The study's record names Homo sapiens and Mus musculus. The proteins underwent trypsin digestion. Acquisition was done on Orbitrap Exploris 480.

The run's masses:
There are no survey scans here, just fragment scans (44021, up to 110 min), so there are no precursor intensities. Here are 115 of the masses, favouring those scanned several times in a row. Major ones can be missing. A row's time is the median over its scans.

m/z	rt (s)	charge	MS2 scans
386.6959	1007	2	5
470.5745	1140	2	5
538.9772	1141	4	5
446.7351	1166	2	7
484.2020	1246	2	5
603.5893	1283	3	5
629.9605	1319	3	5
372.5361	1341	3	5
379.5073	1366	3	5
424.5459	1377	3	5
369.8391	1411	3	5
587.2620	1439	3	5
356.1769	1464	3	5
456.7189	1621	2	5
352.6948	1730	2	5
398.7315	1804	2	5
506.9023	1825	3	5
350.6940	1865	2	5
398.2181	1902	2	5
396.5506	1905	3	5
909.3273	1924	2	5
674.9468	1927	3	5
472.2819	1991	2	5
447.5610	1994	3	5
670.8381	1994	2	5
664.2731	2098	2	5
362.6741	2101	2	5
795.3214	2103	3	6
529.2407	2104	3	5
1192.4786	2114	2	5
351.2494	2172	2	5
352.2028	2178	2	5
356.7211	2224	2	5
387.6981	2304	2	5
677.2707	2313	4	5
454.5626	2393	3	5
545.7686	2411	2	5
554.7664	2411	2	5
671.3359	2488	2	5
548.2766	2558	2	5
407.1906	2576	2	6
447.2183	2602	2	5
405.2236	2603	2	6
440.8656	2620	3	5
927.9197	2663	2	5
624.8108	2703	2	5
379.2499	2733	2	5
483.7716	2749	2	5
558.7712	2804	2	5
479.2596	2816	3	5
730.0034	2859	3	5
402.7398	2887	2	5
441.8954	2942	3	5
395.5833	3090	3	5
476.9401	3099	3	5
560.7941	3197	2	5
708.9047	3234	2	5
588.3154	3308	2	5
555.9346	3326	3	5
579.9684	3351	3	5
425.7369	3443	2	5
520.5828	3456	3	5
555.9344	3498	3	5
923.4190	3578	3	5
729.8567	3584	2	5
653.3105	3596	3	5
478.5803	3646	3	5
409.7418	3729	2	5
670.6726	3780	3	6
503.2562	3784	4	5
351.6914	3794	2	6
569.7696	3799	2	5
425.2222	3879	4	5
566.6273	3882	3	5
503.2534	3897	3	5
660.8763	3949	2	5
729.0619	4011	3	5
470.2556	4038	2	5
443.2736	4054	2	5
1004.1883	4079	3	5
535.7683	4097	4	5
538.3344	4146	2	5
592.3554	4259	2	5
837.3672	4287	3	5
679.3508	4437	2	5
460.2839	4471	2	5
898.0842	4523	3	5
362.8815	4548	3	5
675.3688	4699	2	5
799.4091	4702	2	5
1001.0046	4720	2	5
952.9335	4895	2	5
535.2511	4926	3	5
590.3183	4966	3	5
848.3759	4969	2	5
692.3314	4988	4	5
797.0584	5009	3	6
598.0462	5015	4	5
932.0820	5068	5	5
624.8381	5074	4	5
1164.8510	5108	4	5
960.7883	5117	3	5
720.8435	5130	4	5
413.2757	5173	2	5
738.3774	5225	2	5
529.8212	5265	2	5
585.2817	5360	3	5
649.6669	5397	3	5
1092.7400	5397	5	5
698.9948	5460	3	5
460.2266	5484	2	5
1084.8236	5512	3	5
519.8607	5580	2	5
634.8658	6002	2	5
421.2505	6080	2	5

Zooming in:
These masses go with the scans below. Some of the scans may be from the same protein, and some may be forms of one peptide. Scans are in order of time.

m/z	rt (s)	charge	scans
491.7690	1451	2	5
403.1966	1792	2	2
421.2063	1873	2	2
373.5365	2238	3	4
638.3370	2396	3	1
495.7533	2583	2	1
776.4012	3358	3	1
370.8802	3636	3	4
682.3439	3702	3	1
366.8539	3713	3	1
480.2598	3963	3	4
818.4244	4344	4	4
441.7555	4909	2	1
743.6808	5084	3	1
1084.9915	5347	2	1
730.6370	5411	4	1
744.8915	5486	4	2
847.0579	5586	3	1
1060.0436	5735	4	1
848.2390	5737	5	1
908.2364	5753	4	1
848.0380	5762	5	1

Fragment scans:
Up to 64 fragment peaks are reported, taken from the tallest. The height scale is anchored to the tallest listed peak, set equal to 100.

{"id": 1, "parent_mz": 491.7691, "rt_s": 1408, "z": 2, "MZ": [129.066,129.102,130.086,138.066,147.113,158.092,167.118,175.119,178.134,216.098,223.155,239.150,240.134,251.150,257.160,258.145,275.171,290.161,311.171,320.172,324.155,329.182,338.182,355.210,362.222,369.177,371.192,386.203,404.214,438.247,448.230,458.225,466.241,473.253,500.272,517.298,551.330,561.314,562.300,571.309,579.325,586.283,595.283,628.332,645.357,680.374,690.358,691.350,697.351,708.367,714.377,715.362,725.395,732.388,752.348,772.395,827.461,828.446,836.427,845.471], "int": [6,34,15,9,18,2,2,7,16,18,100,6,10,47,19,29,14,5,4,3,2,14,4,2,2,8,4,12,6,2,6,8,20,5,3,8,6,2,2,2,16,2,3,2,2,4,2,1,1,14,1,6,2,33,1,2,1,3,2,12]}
Fragment ions: 147.11 (y1 +K) | 275.17 (y2 +Q) | 404.21 (y3 +E) | 517.30 (y4 +L) | 645.36 (y5 +Q) | 732.39 (y6 +S) | 845.47 (y7 +I) | 251.15 (b2 +HI) | 338.18 (b3 +S) | 466.24 (b4 +Q) | 579.33 (b5 +L) | 708.37 (b6 +E) | 836.43 (b7 +Q) | 129.10 (y1-H2O) | 130.09 (y1-NH3) | 257.16 (y2-H2O) | 258.15 (y2-NH3) | 386.20 (y3-H2O) | 500.27 (y4-NH3) | 628.33 (y5-NH3) | 714.38 (y6-H2O) | 715.36 (y6-NH3) | 827.46 (y7-H2O) | 828.45 (y7-NH3) | 320.17 (b3-H2O) | 448.23 (b4-H2O) | 561.31 (b5-H2O) | 562.30 (b5-NH3) | 690.36 (b6-H2O) | 223.16 (a2) | 438.25 (a4) | 551.33 (a5) | 680.37 (a6) | 216.10 (internal SQ) | 311.17 (internal ISQ-H2O) | 329.18 (internal ISQ) | 371.19 (internal QLE) | 458.23 (internal SQLE)
Putative peptide: HISQLEQK, probability 0.99

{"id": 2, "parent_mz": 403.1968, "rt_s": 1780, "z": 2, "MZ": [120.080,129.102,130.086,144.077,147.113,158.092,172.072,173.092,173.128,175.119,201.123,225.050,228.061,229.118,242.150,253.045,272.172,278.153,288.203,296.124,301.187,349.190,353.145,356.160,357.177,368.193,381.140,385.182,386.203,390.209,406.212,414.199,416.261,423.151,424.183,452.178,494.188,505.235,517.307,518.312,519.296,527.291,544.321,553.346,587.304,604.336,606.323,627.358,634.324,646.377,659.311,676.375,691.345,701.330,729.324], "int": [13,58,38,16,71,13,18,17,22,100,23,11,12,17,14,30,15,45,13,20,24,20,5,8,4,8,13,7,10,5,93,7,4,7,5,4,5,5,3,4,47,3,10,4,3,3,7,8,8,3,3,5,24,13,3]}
Fragment ions: 147.11 (y1 +K) | 278.15 (y2 +M) | 349.19 (y3 +A) | 406.21 (y4 +G) | 519.30 (y5 +L) | 634.32 (y6 +D) | 691.35 (y7 +G) | 172.07 (b2 +NG) | 129.10 (y1-H2O) | 130.09 (y1-NH3) | 144.08 (a2) | 242.15 (internal LGA) | 357.18 (internal DLGA)
Putative peptide: NGDLGAMK, probability 0.99

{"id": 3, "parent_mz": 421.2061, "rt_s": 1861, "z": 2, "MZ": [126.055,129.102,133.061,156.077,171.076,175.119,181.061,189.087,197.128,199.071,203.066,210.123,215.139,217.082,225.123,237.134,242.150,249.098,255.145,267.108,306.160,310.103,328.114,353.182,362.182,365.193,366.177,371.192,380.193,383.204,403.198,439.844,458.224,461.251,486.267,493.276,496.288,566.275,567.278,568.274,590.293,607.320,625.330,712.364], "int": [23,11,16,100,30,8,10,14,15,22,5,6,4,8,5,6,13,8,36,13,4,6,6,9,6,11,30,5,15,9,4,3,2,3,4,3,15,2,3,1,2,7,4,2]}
Fragment ions: 156.08 (y1 +H) | 255.15 (y2 +V) | 383.20 (y3 +Q) | 496.29 (y4 +L) | 625.33 (y5 +E) | 712.36 (y6 +S) | 217.08 (b2 +ES) | 237.13 (y2-H2O) | 365.19 (y3-H2O) | 366.18 (y3-NH3) | 607.32 (y5-H2O) | 199.07 (b2-H2O) | 328.11 (b3-H2O) | 189.09 (a2) | 242.15 (internal LQ) | 353.18 (internal ELQ-H2O) | 371.19 (internal ELQ) | 458.22 (internal SELQ)
Putative peptide: ESELQVH, probability 0.99

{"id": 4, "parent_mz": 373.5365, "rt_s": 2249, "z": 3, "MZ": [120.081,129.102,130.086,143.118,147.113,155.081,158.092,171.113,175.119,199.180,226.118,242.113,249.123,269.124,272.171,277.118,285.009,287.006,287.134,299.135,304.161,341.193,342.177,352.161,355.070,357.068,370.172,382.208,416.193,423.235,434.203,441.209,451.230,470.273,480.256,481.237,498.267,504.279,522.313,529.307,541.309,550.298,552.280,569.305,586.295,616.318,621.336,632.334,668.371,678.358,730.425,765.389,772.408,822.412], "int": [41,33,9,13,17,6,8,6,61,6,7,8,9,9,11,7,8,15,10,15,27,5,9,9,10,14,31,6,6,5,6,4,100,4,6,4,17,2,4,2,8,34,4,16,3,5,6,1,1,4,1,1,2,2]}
Fragment ions: 175.12 (y1 +R) | 304.16 (y2 +E) | 451.23 (y3 +F) | 226.12 (y3²⁺) | 550.30 (y4 +V) | 621.34 (y5 +A) | 678.36 (y6 +G) | 765.39 (y7 +S) | 822.41 (y8 +G) | 498.27 (b6) | 569.31 (b7 +A) | 668.37 (b8 +V) | 158.09 (y1-NH3) | 287.13 (y2-NH3) | 434.20 (y3-NH3) | 423.24 (b5-H2O) | 480.26 (b6-H2O) | 481.24 (b6-NH3) | 552.28 (b7-NH3) | 470.27 (a6) | 541.31 (a7) | 143.12 (internal AV-CO) | 155.08 (internal PG) | 171.11 (internal AV) | 242.11 (internal PGS) | 249.12 (internal FE-CO) | 277.12 (internal FE) | 299.14 (internal PGSG) | 370.17 (internal PGSGA) | 120.08 (Imm-F)
Putative peptide: KAPGSGAVFER, probability 0.99

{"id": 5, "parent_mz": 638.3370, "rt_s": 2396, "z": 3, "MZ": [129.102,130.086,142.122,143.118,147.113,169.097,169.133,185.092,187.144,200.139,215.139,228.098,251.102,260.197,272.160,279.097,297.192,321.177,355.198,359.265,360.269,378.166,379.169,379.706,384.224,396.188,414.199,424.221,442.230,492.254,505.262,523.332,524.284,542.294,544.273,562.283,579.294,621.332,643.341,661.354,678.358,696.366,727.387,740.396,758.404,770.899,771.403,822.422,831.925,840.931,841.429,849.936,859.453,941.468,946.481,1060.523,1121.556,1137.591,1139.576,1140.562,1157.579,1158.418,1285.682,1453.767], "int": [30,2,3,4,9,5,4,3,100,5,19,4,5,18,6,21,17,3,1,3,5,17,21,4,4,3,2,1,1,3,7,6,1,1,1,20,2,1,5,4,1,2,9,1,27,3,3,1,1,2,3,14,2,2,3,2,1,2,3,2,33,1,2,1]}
Fragment ions: 147.11 (y1 +K) | 321.18 (y3 +SS) | 505.26 (y5 +PS) | 562.28 (y6 +G) | 661.35 (y7 +V) | 758.40 (y8 +P) | 379.71 (y8²⁺) | 859.45 (y9 +T) | 946.48 (y10 +S) | 1060.52 (y11 +N) | 1157.58 (y12 +P) | 579.29 (y12²⁺) | 1285.68 (y13 +K) | 643.34 (y13²⁺) | 1453.77 (y15 +PA) | 727.39 (y15²⁺) | 770.90 (y16²⁺ +S) | 849.94 (y18²⁺ +GT) | 215.14 (b2 +TL) | 272.16 (b3 +G) | 129.10 (y1-H2O) | 130.09 (y1-NH3) | 544.27 (y6-H2O) | 740.40 (y8-H2O) | 1139.58 (y12-H2O) | 1140.56 (y12-NH3) | 840.93 (y18-H2O²⁺) | 355.20 (b4-H2O) | 442.23 (b5-H2O) | 1137.59 (b12-H2O) | 696.37 (b15-NH3²⁺) | 831.93 (b18-NH3²⁺) | 187.14 (a2) | 169.10 (internal PA) | 185.09 (internal SP) | 200.14 (internal AK) | 297.19 (internal PAK) | 384.22 (internal SPAK) | 771.40 (y16²⁺ M+1) | 841.43 (y18-H2O²⁺ M+1)
Putative peptide: TLGTSPAKPNSTPVGPSSSK, probability 0.99

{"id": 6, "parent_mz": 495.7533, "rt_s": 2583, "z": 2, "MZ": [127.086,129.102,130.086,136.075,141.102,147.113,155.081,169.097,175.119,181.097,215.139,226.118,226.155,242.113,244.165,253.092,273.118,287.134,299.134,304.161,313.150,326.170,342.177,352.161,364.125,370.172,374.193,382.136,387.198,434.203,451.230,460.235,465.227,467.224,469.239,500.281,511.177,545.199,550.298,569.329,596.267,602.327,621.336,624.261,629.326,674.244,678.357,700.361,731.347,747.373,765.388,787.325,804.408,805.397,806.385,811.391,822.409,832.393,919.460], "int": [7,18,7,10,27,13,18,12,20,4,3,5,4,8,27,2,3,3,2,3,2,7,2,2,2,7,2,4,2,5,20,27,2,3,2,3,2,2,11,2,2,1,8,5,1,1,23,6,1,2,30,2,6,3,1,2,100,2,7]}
Relative to scan 4, the neutral mass is about 128.10 Da lighter. Recurring here: scan 4's y1, y2, y3, y4, y5, y6, y7 and y8. Shifted by that mass: that scan's b6 to 370.17 (b5 here).
Fragment ions: 175.12 (y1 +R) | 304.16 (y2 +E) | 451.23 (y3 +F) | 550.30 (y4 +V) | 621.34 (y5 +A) | 678.36 (y6 +G) | 765.39 (y7 +S) | 822.41 (y8 +G) | 919.46 (y9 +P) | 460.24 (y9²⁺) | 169.10 (b2 +AP) | 226.12 (b3 +G) | 313.15 (b4 +S) | 370.17 (b5 +G) | 287.13 (y2-NH3) | 434.20 (y3-NH3) | 747.37 (y7-H2O) | 374.19 (y7-H2O²⁺) | 352.16 (b5-H2O) | 141.10 (a2) | 342.18 (a5) | 127.09 (internal PG-CO) | 155.08 (internal PG) | 242.11 (internal PGS) | 273.12 (internal GSGA) | 299.13 (internal PGSG) | 469.24 (internal PGSGAV)
Putative peptide: APGSGAVFER, probability 0.99

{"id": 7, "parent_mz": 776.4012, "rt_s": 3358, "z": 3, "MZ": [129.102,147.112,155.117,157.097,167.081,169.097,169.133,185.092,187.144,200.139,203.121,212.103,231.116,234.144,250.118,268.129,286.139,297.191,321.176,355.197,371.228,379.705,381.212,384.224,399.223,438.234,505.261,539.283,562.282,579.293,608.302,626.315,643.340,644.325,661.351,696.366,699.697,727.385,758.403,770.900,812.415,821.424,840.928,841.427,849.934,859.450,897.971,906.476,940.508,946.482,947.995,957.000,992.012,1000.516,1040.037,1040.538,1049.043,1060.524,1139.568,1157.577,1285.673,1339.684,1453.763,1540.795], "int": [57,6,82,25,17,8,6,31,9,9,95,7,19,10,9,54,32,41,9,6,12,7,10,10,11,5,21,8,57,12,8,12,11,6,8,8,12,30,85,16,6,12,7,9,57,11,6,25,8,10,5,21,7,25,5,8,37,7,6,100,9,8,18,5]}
Compared with scan 5, this peptide measures about 414.19 Da heavier. Recurring here: scan 5's y12, y12²⁺, y13, y13²⁺, y15, y15²⁺, y16²⁺ and y18²⁺.
Fragment ions: 147.11 (y1 +K) | 234.14 (y2 +S) | 321.18 (y3 +S) | 505.26 (y5 +PS) | 562.28 (y6 +G) | 661.35 (y7 +V) | 758.40 (y8 +P) | 379.71 (y8²⁺) | 859.45 (y9 +T) | 946.48 (y10 +S) | 1060.52 (y11 +N) | 1157.58 (y12 +P) | 579.29 (y12²⁺) | 1285.67 (y13 +K) | 643.34 (y13²⁺) | 1453.76 (y15 +PA) | 727.39 (y15²⁺) | 1540.80 (y16 +S) | 770.90 (y16²⁺) | 821.42 (y17²⁺ +T) | 849.93 (y18²⁺ +G) | 906.48 (y19²⁺ +L) | 957.00 (y20²⁺ +T) | 1000.52 (y21²⁺ +S) | 1049.04 (y22²⁺ +P) | 699.70 (y22³⁺) | 231.12 (b2 +VM) | 129.10 (y1-H2O) | 644.33 (y7-NH3) | 1139.57 (y12-H2O) | 1339.68 (y14-NH3) | 812.42 (y17-H2O²⁺) | 840.93 (y18-H2O²⁺) | 897.97 (y19-NH3²⁺) | 948.00 (y20-H2O²⁺) | 992.01 (y21-NH3²⁺) | 1040.04 (y22-H2O²⁺) | 1040.54 (y22-NH3²⁺) | 203.12 (a2) | 157.10 (internal VG) | 167.08 (internal PS-H2O) | 169.10 (internal PA) | 185.09 (internal PS) | 200.14 (internal AK) | 212.10 (internal PN) | 268.13 (internal PST-H2O) | 286.14 (internal PST) | 297.19 (internal PAK) | 355.20 (internal TPVG) | 384.22 (internal SPAK) | 399.22 (internal PSTL) | 438.23 (internal PVGPS) | 841.43 (y18-H2O²⁺ M+1)
Putative peptide: VMPSTLGTSPAKPNSTPVGPSSSK, probability 0.99

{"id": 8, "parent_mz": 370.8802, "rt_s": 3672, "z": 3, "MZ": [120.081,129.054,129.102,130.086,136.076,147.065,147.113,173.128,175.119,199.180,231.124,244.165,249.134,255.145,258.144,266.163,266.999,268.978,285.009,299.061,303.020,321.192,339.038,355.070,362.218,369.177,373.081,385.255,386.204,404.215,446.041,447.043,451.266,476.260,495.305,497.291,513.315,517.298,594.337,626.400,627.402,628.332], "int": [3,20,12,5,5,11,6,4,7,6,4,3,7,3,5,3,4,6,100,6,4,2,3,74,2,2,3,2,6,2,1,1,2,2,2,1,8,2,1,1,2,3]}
Relative to scan 1, this peptide measures about 128.10 Da heavier. Recurring here: scan 1's y1, y3 and y4. Moved by the same mass: that scan's b4 to 594.34 (b5 here).
Fragment ions: 147.11 (y1 +K) | 404.22 (y3 +EQ) | 517.30 (y4 +L) | 266.16 (b2 +KH) | 594.34 (b5 +ISQ) | 129.10 (y1-H2O) | 130.09 (y1-NH3) | 258.14 (y2-NH3) | 386.20 (y3-H2O) | 628.33 (y5-NH3) | 249.13 (b2-NH3) | 362.22 (b3-NH3)
Putative peptide: KHISQLEQK, probability 0.90

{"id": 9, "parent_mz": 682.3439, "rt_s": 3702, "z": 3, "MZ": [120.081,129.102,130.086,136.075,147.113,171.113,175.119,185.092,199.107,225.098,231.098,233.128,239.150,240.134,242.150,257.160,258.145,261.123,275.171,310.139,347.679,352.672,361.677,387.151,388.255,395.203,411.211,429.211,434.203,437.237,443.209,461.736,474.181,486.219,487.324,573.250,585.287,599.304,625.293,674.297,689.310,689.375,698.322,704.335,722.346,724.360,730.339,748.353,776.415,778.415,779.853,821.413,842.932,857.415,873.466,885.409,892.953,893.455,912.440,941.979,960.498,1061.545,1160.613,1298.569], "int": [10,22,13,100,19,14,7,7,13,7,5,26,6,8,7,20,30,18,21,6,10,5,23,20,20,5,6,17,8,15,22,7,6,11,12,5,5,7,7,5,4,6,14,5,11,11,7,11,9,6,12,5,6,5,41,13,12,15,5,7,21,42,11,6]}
Fragment ions: 147.11 (y1 +K) | 275.17 (y2 +Q) | 388.26 (y3 +I) | 487.32 (y4 +V) | 689.38 (y6 +SD) | 776.42 (y7 +S) | 873.47 (y8 +P) | 437.24 (y8²⁺) | 960.50 (y9 +S) | 1061.55 (y10 +T) | 1160.61 (y11 +V) | 892.95 (y17²⁺) | 261.12 (b2 +YP) | 748.35 (b7) | 885.41 (b8 +H) | 443.21 (b8²⁺) | 722.35 (b14²⁺) | 779.85 (b15²⁺ +D) | 129.10 (y1-H2O) | 130.09 (y1-NH3) | 257.16 (y2-H2O) | 258.15 (y2-NH3) | 730.34 (b7-H2O) | 434.20 (b8-H2O²⁺) | 233.13 (a2) | 857.42 (a8) | 171.11 (internal GI) | 185.09 (internal SP) | 199.11 (internal PT) | 225.10 (internal SH) | 231.10 (internal TE) | 242.15 (internal IQ) | 387.15 (internal PSSD) | 395.20 (internal GISH) | 486.22 (internal PSSDV) | 585.29 (internal PTEGIS) | 599.30 (internal PSSDVI) | 136.08 (Imm-Y) | 893.46 (y17²⁺ M+1)
Putative peptide: YPTEGISHVTSPSSDVIQK, probability 0.98

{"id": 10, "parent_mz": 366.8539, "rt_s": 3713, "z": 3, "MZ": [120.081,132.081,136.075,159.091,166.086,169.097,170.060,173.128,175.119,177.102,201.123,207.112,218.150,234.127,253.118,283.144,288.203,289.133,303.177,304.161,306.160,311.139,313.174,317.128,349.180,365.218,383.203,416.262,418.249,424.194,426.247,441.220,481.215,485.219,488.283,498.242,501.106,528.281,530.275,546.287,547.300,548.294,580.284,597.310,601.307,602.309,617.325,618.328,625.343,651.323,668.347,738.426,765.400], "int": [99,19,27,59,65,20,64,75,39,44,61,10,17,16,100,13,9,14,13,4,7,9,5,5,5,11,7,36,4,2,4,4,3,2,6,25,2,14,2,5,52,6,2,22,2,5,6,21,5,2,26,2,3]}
Fragment ions: 175.12 (y1 +R) | 304.16 (y2 +E) | 441.22 (y3 +H) | 498.24 (y4 +G) | 597.31 (y5 +V) | 668.35 (y6 +A) | 765.40 (y7 +P) | 383.20 (y7²⁺) | 601.31 (b5) | 424.19 (y3-NH3) | 481.22 (y4-NH3) | 580.28 (y5-NH3) | 651.32 (y6-NH3) | 306.16 (a2) | 120.08 (Imm-F) | 159.09 (Imm-W)
Putative peptide: WFPAVGHER, probability 0.99

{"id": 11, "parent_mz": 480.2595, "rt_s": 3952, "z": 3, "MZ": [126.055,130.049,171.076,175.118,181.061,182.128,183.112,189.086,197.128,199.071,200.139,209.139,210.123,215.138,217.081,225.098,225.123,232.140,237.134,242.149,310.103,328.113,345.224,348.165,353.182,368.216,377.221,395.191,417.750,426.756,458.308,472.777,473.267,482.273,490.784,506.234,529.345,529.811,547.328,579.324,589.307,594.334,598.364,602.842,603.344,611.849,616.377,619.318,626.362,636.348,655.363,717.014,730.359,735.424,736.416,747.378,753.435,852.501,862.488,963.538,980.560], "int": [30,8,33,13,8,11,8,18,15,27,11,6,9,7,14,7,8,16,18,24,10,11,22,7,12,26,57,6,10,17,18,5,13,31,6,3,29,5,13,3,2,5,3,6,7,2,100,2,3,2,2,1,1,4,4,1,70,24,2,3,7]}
Against scan 3, this peptide measures about 597.36 Da heavier. Shared peaks include that scan's b2. Shifted by that mass: that scan's y1 to 753.44 (y7 here), y2 to 852.50 (y8 here), y3 to 980.56 (y9 here).
Fragment ions: 175.12 (y1 +R) | 232.14 (y2 +G) | 345.22 (y3 +L) | 458.31 (y4 +L) | 529.35 (y5 +A) | 616.38 (y6 +S) | 753.44 (y7 +H) | 377.22 (y7²⁺) | 852.50 (y8 +V) | 426.76 (y8²⁺) | 980.56 (y9 +Q) | 490.78 (y9²⁺) | 547.33 (y10²⁺ +L) | 611.85 (y11²⁺ +E) | 655.36 (y12²⁺ +S) | 217.08 (b2 +ES) | 598.36 (y6-H2O) | 735.42 (y7-H2O) | 368.22 (y7-H2O²⁺) | 417.75 (y8-H2O²⁺) | 963.54 (y9-NH3) | 482.27 (y9-NH3²⁺) | 602.84 (y11-H2O²⁺) | 199.07 (b2-H2O) | 328.11 (b3-H2O) | 189.09 (a2) | 209.14 (internal VH-CO) | 225.10 (internal HS) | 237.13 (internal VH) | 242.15 (internal LQ) | 603.34 (y11-H2O²⁺ M+1)
Putative peptide: ESELQVHSALLGR, probability 0.99

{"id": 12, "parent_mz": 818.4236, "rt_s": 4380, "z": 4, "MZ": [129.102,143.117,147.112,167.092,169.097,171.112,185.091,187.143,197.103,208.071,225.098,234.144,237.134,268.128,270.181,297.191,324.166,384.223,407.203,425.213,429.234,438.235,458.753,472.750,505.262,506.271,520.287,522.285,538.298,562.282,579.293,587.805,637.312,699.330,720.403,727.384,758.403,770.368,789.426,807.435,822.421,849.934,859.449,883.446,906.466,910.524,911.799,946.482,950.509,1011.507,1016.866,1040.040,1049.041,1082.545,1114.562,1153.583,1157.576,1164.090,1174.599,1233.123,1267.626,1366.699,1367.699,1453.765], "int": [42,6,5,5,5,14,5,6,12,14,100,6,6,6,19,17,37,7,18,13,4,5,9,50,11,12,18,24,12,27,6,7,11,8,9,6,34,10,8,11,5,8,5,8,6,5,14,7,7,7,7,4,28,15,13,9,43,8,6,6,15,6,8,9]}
Compared with scan 7, this peptide measures about 943.48 Da heavier. The peaks in common include that scan's y9, y10, y12, y12²⁺, y15, y15²⁺, y18²⁺ and y22²⁺. Moved by the same mass: that scan's b2 to 1174.60 (b11 here).
Fragment ions: 147.11 (y1 +K) | 234.14 (y2 +S) | 505.26 (y5 +PSS) | 562.28 (y6 +G) | 758.40 (y8 +PV) | 859.45 (y9 +T) | 946.48 (y10 +S) | 1157.58 (y12 +PN) | 579.29 (y12²⁺) | 1453.77 (y15 +PAK) | 727.38 (y15²⁺) | 849.93 (y18²⁺ +GTS) | 1049.04 (y22²⁺) | 1114.56 (y23²⁺ +M) | 1164.09 (y24²⁺ +V) | 911.80 (y28³⁺) | 225.10 (b2 +SH) | 324.17 (b3 +V) | 425.21 (b4 +T) | 538.30 (b5 +I) | 807.44 (b8 +PTA) | 472.75 (b9²⁺ +H) | 522.29 (b10²⁺ +V) | 1174.60 (b11 +M) | 587.81 (b11²⁺) | 129.10 (y1-H2O) | 1040.04 (y22-H2O²⁺) | 407.20 (b4-H2O) | 520.29 (b5-H2O) | 789.43 (b8-H2O) | 197.10 (a2) | 143.12 (internal LG-CO) | 169.10 (internal PA) | 171.11 (internal LG) | 185.09 (internal PS) | 237.13 (internal HV) | 297.19 (internal PAK) | 384.22 (internal SPAK) | 438.24 (internal PVGPS) | 506.27 (internal PTAHV) | 637.31 (internal PTAHVM)
Putative peptide: SHVTIPTAHVMPSTLGTSPAKPNSTPVGPSSSK, probability 0.99

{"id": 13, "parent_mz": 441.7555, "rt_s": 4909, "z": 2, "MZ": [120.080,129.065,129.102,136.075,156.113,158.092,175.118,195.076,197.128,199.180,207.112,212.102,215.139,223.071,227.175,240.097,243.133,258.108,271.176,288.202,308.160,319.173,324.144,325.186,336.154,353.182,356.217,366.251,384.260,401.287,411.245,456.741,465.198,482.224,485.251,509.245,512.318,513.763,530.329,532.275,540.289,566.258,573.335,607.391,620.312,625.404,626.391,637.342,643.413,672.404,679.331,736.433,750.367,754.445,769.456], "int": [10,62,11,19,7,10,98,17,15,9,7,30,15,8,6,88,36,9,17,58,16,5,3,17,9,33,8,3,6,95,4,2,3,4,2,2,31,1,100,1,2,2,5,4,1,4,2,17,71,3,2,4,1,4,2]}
Fragment ions: 175.12 (y1 +R) | 288.20 (y2 +I) | 401.29 (y3 +L) | 530.33 (y4 +E) | 643.41 (y5 +L) | 240.10 (b2 +[-17.0265]-QQ) | 353.18 (b3 +L) | 482.22 (b4 +E) | 158.09 (y1-NH3) | 271.18 (y2-NH3) | 384.26 (y3-NH3) | 512.32 (y4-H2O) | 625.40 (y5-H2O) | 626.39 (y5-NH3) | 754.45 (y6-NH3) | 223.07 (b2-NH3) | 336.15 (b3-NH3) | 465.20 (b4-NH3) | 212.10 (a2) | 325.19 (a3) | 199.18 (internal LI-CO) | 215.14 (internal LE-CO) | 227.18 (internal LI) | 243.13 (internal LE) | 356.22 (internal LEL)
Putative peptide: [-17.0265]-QQLELIR, probability 0.99

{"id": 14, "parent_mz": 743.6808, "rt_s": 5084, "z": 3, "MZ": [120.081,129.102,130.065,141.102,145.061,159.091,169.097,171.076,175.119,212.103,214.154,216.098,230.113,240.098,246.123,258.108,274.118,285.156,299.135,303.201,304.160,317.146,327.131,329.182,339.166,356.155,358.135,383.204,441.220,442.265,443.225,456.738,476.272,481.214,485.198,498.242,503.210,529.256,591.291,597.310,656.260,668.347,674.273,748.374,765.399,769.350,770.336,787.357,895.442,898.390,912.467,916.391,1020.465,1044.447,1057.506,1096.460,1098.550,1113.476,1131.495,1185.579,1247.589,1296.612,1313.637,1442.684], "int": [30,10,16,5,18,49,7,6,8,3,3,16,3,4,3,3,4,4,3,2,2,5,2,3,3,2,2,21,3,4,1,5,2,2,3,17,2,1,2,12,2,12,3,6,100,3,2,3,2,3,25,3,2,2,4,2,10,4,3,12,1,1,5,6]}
Compared with scan 10, the neutral mass is about 1130.48 Da heavier. The peaks in common include that scan's y1, y2, y3, y4, y5, y6, y7 and y7²⁺.
Fragment ions: 175.12 (y1 +R) | 304.16 (y2 +E) | 441.22 (y3 +H) | 498.24 (y4 +G) | 597.31 (y5 +V) | 668.35 (y6 +A) | 765.40 (y7 +P) | 383.20 (y7²⁺) | 912.47 (y8 +F) | 456.74 (y8²⁺) | 1098.55 (y9 +W) | 1185.58 (y10 +S) | 1313.64 (y11 +Q) | 1442.68 (y12 +E) | 145.06 (b2 +SG) | 216.10 (b3 +A) | 317.15 (b4 +T) | 503.21 (b6 +GE) | 674.27 (b8 +NG) | 787.36 (b9 +I) | 916.39 (b10 +E) | 1131.50 (b12 +QS) | 481.21 (y4-NH3) | 748.37 (y7-NH3) | 895.44 (y8-NH3) | 1296.61 (y11-NH3) | 299.14 (b4-H2O) | 356.16 (b5-H2O) | 485.20 (b6-H2O) | 656.26 (b8-H2O) | 769.35 (b9-H2O) | 770.34 (b9-NH3) | 898.39 (b10-H2O) | 1113.48 (b12-H2O) | 141.10 (internal PA-CO) | 169.10 (internal PA) | 212.10 (internal GAT-H2O) | 230.11 (internal GAT) | 240.10 (internal EQ-H2O) | 246.12 (internal SW-CO) | 258.11 (internal EQ) | 274.12 (internal SW) | 285.16 (internal NGI) | 358.14 (internal GENG) | 591.29 (internal PAVGHE) | 120.08 (Imm-F) | 159.09 (Imm-W)
Putative peptide: SGATGENGIEQSWFPAVGHER, probability 0.99

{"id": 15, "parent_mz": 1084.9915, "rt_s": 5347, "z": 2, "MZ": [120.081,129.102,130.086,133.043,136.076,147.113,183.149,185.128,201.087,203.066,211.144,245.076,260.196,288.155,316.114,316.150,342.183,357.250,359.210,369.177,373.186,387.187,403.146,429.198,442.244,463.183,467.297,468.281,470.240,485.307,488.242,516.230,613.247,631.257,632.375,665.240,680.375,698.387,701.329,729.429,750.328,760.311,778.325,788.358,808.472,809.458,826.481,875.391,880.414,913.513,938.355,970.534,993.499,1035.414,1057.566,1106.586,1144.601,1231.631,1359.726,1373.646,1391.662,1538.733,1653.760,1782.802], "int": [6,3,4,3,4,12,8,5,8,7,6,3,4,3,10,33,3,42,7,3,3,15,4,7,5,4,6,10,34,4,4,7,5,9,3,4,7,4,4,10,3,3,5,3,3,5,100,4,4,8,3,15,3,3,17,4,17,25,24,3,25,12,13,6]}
Fragment ions: 147.11 (y1 +K) | 260.20 (y2 +I) | 357.25 (y3 +P) | 485.31 (y4 +Q) | 632.38 (y5 +F) | 729.43 (y6 +P) | 826.48 (y7 +P) | 913.51 (y8 +S) | 970.53 (y9 +G) | 1057.57 (y10 +S) | 1144.60 (y11 +S) | 1231.63 (y12 +S) | 1391.66 (y13 +C[+57.0215]) | 1538.73 (y14 +F) | 1653.76 (y15 +D) | 1782.80 (y16 +E) | 203.07 (b2 +SD) | 316.15 (b3 +I) | 387.19 (b4 +A) | 516.23 (b5 +E) | 631.26 (b6 +D) | 778.33 (b7 +F) | 938.36 (b8 +C[+57.0215]) | 129.10 (y1-H2O) | 130.09 (y1-NH3) | 467.30 (y4-H2O) | 468.28 (y4-NH3) | 809.46 (y7-NH3) | 1373.65 (y13-H2O) | 369.18 (b4-H2O) | 613.25 (b6-H2O) | 760.31 (b7-H2O) | 288.16 (a3) | 750.33 (a7) | 183.15 (internal PI-CO) | 185.13 (internal IA) | 201.09 (internal AE) | 211.14 (internal PI) | 245.08 (internal ED) | 316.11 (internal AED) | 342.18 (internal PPF) | 373.19 (internal PFQ) | 429.20 (internal DIAE) | 463.18 (internal AEDF) | 470.24 (internal PPFQ) | 680.38 (internal PPFQPI) | 120.08 (Imm-F) | 133.04 (Imm-C(cam))
Putative peptide: SDIAEDFC[+57.0215]SSSGSPPFQPIK, probability 0.99

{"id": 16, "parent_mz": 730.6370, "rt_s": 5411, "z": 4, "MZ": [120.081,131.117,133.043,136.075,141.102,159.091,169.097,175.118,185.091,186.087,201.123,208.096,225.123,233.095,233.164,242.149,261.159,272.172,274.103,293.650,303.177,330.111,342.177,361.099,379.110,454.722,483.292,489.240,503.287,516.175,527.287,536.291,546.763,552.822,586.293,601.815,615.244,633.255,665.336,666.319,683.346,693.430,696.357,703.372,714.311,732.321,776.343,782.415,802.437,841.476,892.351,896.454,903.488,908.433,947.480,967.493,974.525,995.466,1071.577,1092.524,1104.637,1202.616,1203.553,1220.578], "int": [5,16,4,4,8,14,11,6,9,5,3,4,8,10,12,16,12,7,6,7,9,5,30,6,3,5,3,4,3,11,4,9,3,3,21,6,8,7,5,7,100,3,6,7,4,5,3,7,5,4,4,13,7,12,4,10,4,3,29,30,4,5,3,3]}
Fragment ions: 175.12 (y1 +R) | 272.17 (y2 +P) | 696.36 (y5 +TWH) | 908.43 (y7 +PD) | 454.72 (y7²⁺) | 995.47 (y8 +S) | 1092.52 (y9 +P) | 546.76 (y9²⁺) | 1220.58 (y10 +Q) | 242.15 (b2 +LQ) | 1203.55 (y10-NH3) | 225.12 (b2-NH3) | 841.48 (b16-H2O²⁺) | 483.29 (internal PGLSK) | 159.09 (Imm-W)
Putative peptide: LQPAPGLSKPLPSQVWQPSPDTWHPR, probability 0.90

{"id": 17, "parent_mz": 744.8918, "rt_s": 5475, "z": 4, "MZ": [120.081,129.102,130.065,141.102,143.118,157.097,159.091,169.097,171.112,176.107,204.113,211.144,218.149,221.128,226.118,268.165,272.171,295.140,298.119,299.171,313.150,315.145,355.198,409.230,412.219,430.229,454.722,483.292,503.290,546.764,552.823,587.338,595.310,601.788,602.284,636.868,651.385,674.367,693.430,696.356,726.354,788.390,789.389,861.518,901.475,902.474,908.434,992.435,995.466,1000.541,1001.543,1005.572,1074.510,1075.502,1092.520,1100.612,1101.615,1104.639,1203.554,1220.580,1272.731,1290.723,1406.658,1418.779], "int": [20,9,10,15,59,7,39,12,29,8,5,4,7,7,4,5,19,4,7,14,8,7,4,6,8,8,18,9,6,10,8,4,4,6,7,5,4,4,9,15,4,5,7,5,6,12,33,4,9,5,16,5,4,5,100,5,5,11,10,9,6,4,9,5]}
Relative to scan 16, this peptide measures about 57.02 Da heavier. The peaks in common include that scan's y2, y5, y7, y7²⁺, y8, y9, y9²⁺ and y10. Shifted by that mass: that scan's b2 to 299.17 (b3 here).
Fragment ions: 272.17 (y2 +PR) | 409.23 (y3 +H) | 595.31 (y4 +W) | 696.36 (y5 +T) | 908.43 (y7 +PD) | 454.72 (y7²⁺) | 995.47 (y8 +S) | 1092.52 (y9 +P) | 546.76 (y9²⁺) | 1220.58 (y10 +Q) | 1406.66 (y11 +W) | 171.11 (b2 +GL) | 299.17 (b3 +Q) | 1074.51 (y9-H2O) | 1075.50 (y9-NH3) | 1203.55 (y10-NH3) | 601.79 (y10-H2O²⁺) | 602.28 (y10-NH3²⁺) | 143.12 (a2) | 141.10 (internal PA-CO) | 169.10 (internal PA) | 211.14 (internal PL) | 226.12 (internal QP) | 268.17 (internal PGL) | 295.14 (internal PSQ-H2O) | 313.15 (internal PSQ) | 315.15 (internal WQ) | 355.20 (internal PGLS) | 412.22 (internal PSQV) | 483.29 (internal PGLSK) | 726.35 (internal PSQVWQ) | 159.09 (Imm-W)
Putative peptide: GLQPAPGLSKPLPSQVWQPSPDTWHPR, probability 0.90

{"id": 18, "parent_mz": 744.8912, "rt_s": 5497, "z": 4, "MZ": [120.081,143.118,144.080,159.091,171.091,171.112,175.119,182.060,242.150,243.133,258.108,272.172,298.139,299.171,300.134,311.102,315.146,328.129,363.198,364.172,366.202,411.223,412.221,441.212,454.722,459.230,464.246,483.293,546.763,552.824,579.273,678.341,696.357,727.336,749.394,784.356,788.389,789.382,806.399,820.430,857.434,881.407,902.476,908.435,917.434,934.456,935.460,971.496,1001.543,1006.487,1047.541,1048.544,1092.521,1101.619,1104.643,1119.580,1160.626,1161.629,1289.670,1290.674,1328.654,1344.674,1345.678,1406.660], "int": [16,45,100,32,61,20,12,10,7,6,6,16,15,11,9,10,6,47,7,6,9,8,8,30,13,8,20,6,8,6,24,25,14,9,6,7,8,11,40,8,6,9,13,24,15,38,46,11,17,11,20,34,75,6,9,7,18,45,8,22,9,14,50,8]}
The same precursor as scan 17 and at about the same time. Shared peaks include scan 17's b3, y2, y5, y7, y7²⁺, y9, y9²⁺ and y11.
Fragment ions: 175.12 (y1 +R) | 272.17 (y2 +P) | 696.36 (y5 +TWH) | 908.44 (y7 +PD) | 454.72 (y7²⁺) | 1092.52 (y9 +PS) | 546.76 (y9²⁺) | 1406.66 (y11 +WQ) | 171.11 (b2 +GL) | 299.17 (b3 +Q) | 678.34 (y5-H2O) | 1344.67 (b25-NH3²⁺) | 143.12 (a2) | 412.22 (internal PSQV) | 483.29 (internal PGLSK) | 159.09 (Imm-W)
Putative peptide: GLQPAPGLSKPLPSQVWQPSPDTWHPR, probability 0.90

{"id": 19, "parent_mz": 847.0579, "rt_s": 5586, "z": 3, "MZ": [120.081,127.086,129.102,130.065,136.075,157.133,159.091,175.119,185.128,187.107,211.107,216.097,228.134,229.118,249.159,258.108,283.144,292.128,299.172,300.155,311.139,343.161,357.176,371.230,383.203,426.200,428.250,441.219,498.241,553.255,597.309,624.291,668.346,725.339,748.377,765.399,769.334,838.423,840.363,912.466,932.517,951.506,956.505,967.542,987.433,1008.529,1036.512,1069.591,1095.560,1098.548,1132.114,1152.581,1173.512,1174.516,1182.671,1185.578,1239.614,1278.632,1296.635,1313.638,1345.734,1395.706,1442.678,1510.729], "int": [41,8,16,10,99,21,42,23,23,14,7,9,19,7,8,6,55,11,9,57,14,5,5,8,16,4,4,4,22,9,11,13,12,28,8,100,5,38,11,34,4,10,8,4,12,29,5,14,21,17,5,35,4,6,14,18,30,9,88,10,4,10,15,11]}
Relative to scan 14, the neutral mass is about 310.13 Da heavier. Recurring here: scan 14's y6, y7, y7²⁺, y8, y9, y10, y11 and y12.
Fragment ions: 175.12 (y1 +R) | 441.22 (y3 +HE) | 498.24 (y4 +G) | 597.31 (y5 +V) | 668.35 (y6 +A) | 765.40 (y7 +P) | 383.20 (y7²⁺) | 912.47 (y8 +F) | 1098.55 (y9 +W) | 1185.58 (y10 +S) | 1313.64 (y11 +Q) | 1442.68 (y12 +E) | 311.14 (b2 +YF) | 748.38 (y7-NH3) | 1174.52 (b22-NH3²⁺) | 283.14 (a2) | 216.10 (internal QS) | 228.13 (internal AVG) | 258.11 (internal EQ) | 292.13 (internal FSG) | 300.16 (internal GIE) | 120.08 (Imm-F) | 136.08 (Imm-Y) | 159.09 (Imm-W)
Putative peptide: YFSGATGENGIEQSWFPAVGHER, probability 0.99

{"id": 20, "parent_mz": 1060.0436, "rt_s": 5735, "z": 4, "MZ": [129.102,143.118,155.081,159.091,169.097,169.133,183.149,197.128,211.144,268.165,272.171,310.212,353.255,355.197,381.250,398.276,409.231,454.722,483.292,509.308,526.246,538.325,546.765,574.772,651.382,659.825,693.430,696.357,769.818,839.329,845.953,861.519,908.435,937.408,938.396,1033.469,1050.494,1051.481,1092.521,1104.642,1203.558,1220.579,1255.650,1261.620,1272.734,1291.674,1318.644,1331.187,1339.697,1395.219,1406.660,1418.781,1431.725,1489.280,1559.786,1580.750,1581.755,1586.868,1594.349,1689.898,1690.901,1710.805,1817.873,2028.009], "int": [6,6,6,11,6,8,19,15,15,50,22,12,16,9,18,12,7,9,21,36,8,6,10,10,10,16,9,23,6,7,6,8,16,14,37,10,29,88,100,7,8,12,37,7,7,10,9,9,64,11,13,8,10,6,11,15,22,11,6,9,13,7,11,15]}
Against scan 17, this peptide measures about 1260.61 Da heavier. Shared peaks include scan 17's y3, y5, y7, y7²⁺, y9, y9²⁺, y10 and y11. Moved by the same mass: that scan's b2 to 1431.73 (b15 here), b3 to 1559.79 (b16 here).
Fragment ions: 272.17 (y2 +PR) | 409.23 (y3 +H) | 696.36 (y5 +TW) | 908.44 (y7 +PD) | 454.72 (y7²⁺) | 1092.52 (y9 +PS) | 546.77 (y9²⁺) | 1220.58 (y10 +Q) | 1406.66 (y11 +W) | 1817.87 (y15) | 2028.01 (y17 +PL) | 1255.65 (y22²⁺) | 1339.70 (y24²⁺ +PA) | 839.33 (b9) | 938.40 (b10 +V) | 1051.48 (b11 +L) | 526.25 (b11²⁺) | 574.77 (b12²⁺ +P) | 1261.62 (b13 +L) | 1318.64 (b14 +G) | 659.83 (b14²⁺) | 1431.73 (b15 +L) | 1559.79 (b16 +Q) | 1203.56 (y10-NH3) | 1331.19 (y24-NH3²⁺) | 1395.22 (y25-NH3²⁺) | 1033.47 (b11-H2O) | 155.08 (internal GP) | 169.10 (internal PA) | 183.15 (internal LP-CO) | 211.14 (internal LP) | 268.17 (internal PLG) | 310.21 (internal VLP) | 355.20 (internal PGLS) | 381.25 (internal LPLG) | 483.29 (internal PGLSK) | 509.31 (internal PLGLQ) | 159.09 (Imm-W)
Putative peptide: N[+0.9840]GPHSNSSGVLPLGLQPAPGLSKPLPSQVWQPSPDTWHPR, probability 0.75 or NGPHSN[+0.9840]SSGVLPLGLQPAPGLSKPLPSQVWQPSPDTWHPR, probability 0.10
Localization is not certain.

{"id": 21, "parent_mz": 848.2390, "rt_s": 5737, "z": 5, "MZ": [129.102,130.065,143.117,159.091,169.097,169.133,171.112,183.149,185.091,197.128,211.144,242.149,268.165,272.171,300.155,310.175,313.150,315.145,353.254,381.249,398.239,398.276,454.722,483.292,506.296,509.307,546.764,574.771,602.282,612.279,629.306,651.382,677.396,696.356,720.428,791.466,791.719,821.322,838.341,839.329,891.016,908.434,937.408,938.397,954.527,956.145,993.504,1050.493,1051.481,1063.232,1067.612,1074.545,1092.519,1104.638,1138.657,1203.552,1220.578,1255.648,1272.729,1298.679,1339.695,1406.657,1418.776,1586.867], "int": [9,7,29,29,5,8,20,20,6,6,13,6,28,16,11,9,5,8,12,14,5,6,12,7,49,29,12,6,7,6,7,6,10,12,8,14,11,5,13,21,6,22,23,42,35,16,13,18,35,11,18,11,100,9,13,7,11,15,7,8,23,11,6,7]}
Compared with scan 17, the neutral mass is about 1260.62 Da heavier. Recurring here: that scan's y2, y5, y7, y7²⁺, y9, y9²⁺, y10 and y11.
Fragment ions: 272.17 (y2 +PR) | 696.36 (y5 +TWH) | 908.43 (y7 +PD) | 454.72 (y7²⁺) | 1092.52 (y9 +PS) | 546.76 (y9²⁺) | 1220.58 (y10 +Q) | 1406.66 (y11 +W) | 1255.65 (y22²⁺) | 1339.70 (y24²⁺ +PA) | 839.33 (b9) | 938.40 (b10 +V) | 1051.48 (b11 +L) | 574.77 (b12²⁺ +P) | 1203.55 (y10-NH3) | 602.28 (y10-NH3²⁺) | 821.32 (b9-H2O) | 268.17 (internal PLG) | 313.15 (internal PSQ) | 381.25 (internal LPLG) | 483.29 (internal PGLSK) | 509.31 (internal PLGLQ) | 159.09 (Imm-W)
Putative peptide: N[+0.9840]GPHSNSSGVLPLGLQPAPGLSKPLPSQVWQPSPDTWHPR, probability 0.80 or NGPHSN[+0.9840]SSGVLPLGLQPAPGLSKPLPSQVWQPSPDTWHPR, probability 0.05
Localization is not certain.

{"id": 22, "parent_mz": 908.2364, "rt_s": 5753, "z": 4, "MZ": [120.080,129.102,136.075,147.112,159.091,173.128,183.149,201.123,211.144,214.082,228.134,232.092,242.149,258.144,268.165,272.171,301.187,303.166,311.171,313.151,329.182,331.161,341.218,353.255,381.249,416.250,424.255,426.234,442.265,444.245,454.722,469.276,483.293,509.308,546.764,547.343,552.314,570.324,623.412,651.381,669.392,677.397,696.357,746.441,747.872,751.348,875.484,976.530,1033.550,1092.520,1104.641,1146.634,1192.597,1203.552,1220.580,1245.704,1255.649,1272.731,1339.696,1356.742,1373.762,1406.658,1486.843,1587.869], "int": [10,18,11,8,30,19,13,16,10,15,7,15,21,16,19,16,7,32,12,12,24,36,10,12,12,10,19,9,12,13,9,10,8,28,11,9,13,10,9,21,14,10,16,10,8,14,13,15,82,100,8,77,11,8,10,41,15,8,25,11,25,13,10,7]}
Relative to scan 17, this peptide measures about 653.38 Da heavier. Shared peaks include that scan's y2, y5, y7²⁺, y9, y9²⁺, y10 and y11.
Fragment ions: 272.17 (y2 +PR) | 696.36 (y5 +TWH) | 454.72 (y7²⁺ +PD) | 1092.52 (y9 +PS) | 546.76 (y9²⁺) | 1220.58 (y10 +Q) | 1406.66 (y11 +W) | 1255.65 (y22²⁺) | 1339.70 (y24²⁺ +PA) | 232.09 (b3 +SSG) | 331.16 (b4 +V) | 444.25 (b5 +L) | 1203.55 (y10-NH3) | 214.08 (b3-H2O) | 313.15 (b4-H2O) | 426.23 (b5-H2O) | 303.17 (a4) | 416.25 (a5) | 258.14 (internal GLS) | 268.17 (internal PLG) | 381.25 (internal LPLG) | 483.29 (internal PGLSK) | 509.31 (internal PLGLQ) | 159.09 (Imm-W)
Putative peptide: SSGVLPLGLQPAPGLSKPLPSQVWQPSPDTWHPR, probability 0.90

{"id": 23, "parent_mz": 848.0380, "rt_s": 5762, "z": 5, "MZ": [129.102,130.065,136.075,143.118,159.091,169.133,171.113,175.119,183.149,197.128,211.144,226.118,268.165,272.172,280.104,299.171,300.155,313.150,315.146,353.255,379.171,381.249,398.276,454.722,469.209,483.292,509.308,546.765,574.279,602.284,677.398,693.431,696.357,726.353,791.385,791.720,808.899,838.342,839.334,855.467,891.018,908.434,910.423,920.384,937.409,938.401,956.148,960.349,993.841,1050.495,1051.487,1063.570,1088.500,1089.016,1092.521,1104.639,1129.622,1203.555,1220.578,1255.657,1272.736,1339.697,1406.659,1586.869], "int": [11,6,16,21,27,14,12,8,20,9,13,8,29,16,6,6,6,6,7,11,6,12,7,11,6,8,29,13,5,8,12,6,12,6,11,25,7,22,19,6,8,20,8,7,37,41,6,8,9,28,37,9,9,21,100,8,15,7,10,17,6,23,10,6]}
Relative to scan 22, the neutral mass is about 606.24 Da heavier. Shared peaks include scan 22's y5, y7²⁺, y9, y9²⁺, y10, y11, y22²⁺ and y24²⁺. Shifted by that mass: scan 22's b3 to 838.34 (b9 here), b4 to 937.41 (b10 here), b5 to 1050.50 (b11 here).
Fragment ions: 175.12 (y1 +R) | 272.17 (y2 +P) | 696.36 (y5 +TWH) | 908.43 (y7 +PD) | 454.72 (y7²⁺) | 1092.52 (y9 +PS) | 546.77 (y9²⁺) | 1220.58 (y10 +Q) | 1406.66 (y11 +W) | 1255.66 (y22²⁺) | 1339.70 (y24²⁺ +PA) | 838.34 (b9) | 937.41 (b10 +V) | 469.21 (b10²⁺) | 1050.50 (b11 +L) | 574.28 (b12²⁺ +P) | 1203.56 (y10-NH3) | 602.28 (y10-NH3²⁺) | 920.38 (b10-NH3) | 143.12 (internal LG-CO) | 171.11 (internal LG) | 183.15 (internal LP-CO) | 211.14 (internal LP) | 226.12 (internal QP) | 268.17 (internal PLG) | 299.17 (internal GLQ) | 313.15 (internal PSQ) | 315.15 (internal WQ) | 379.17 (internal GPHS) | 381.25 (internal LPLG) | 483.29 (internal PGLSK) | 509.31 (internal PLGLQ) | 726.35 (internal PSQVWQ) | 159.09 (Imm-W)
Putative peptide: NGPHSNSSGVLPLGLQPAPGLSKPLPSQVWQPSPDTWHPR, probability 0.90

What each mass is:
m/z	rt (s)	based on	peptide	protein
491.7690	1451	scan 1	HISQLEQK	CEP85
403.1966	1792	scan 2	NGDLGAMK	CEP85
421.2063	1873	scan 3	ESELQVH	CEP85
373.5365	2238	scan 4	KAPGSGAVFER	CEP85
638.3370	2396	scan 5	TLGTSPAKPNSTPVGPSSSK	CEP85
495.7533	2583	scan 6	APGSGAVFER	CEP85
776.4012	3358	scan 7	VMPSTLGTSPAKPNSTPVGPSSSK	CEP85
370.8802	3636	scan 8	KHISQLEQK	CEP85
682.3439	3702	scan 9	YPTEGISHVTSPSSDVIQK	CEP85
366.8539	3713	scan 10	WFPAVGHER	CEP85
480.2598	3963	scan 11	ESELQVHSALLGR	CEP85
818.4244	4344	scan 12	SHVTIPTAHVMPSTLGTSPAKPNSTPVGPSSSK	CEP85
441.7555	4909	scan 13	[-17.0265]-QQLELIR	CEP85
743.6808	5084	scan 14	SGATGENGIEQSWFPAVGHER	CEP85
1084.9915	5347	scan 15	SDIAEDFC[+57.0215]SSSGSPPFQPIK	CEP85
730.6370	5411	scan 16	LQPAPGLSKPLPSQVWQPSPDTWHPR	CEP85
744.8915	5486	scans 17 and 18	GLQPAPGLSKPLPSQVWQPSPDTWHPR	CEP85
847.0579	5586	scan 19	YFSGATGENGIEQSWFPAVGHER	CEP85
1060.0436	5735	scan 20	N[+0.9840]GPHSNSSGVLPLGLQPAPGLSKPLPSQVWQPSPDTWHPR (site uncertain)	CEP85
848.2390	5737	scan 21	N[+0.9840]GPHSNSSGVLPLGLQPAPGLSKPLPSQVWQPSPDTWHPR (site uncertain)	CEP85
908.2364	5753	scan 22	SSGVLPLGLQPAPGLSKPLPSQVWQPSPDTWHPR	CEP85
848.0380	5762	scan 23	NGPHSNSSGVLPLGLQPAPGLSKPLPSQVWQPSPDTWHPR	CEP85

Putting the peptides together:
- Scans 1, 2, 3, 4, 5, 6, 7, 8, 9, 10, 11, 12, 13, 14, 15, 16, 17, 18, 19, 20, 21, 22 and 23: 20 peptides of Centrosomal protein of 85 kDa (CEP85, Q6P2H3). These scans cover residues 7-25, 65-117, 132-139, 150-172, 227-277, 288-294, 349-357 and 360-372 of its 762 residues.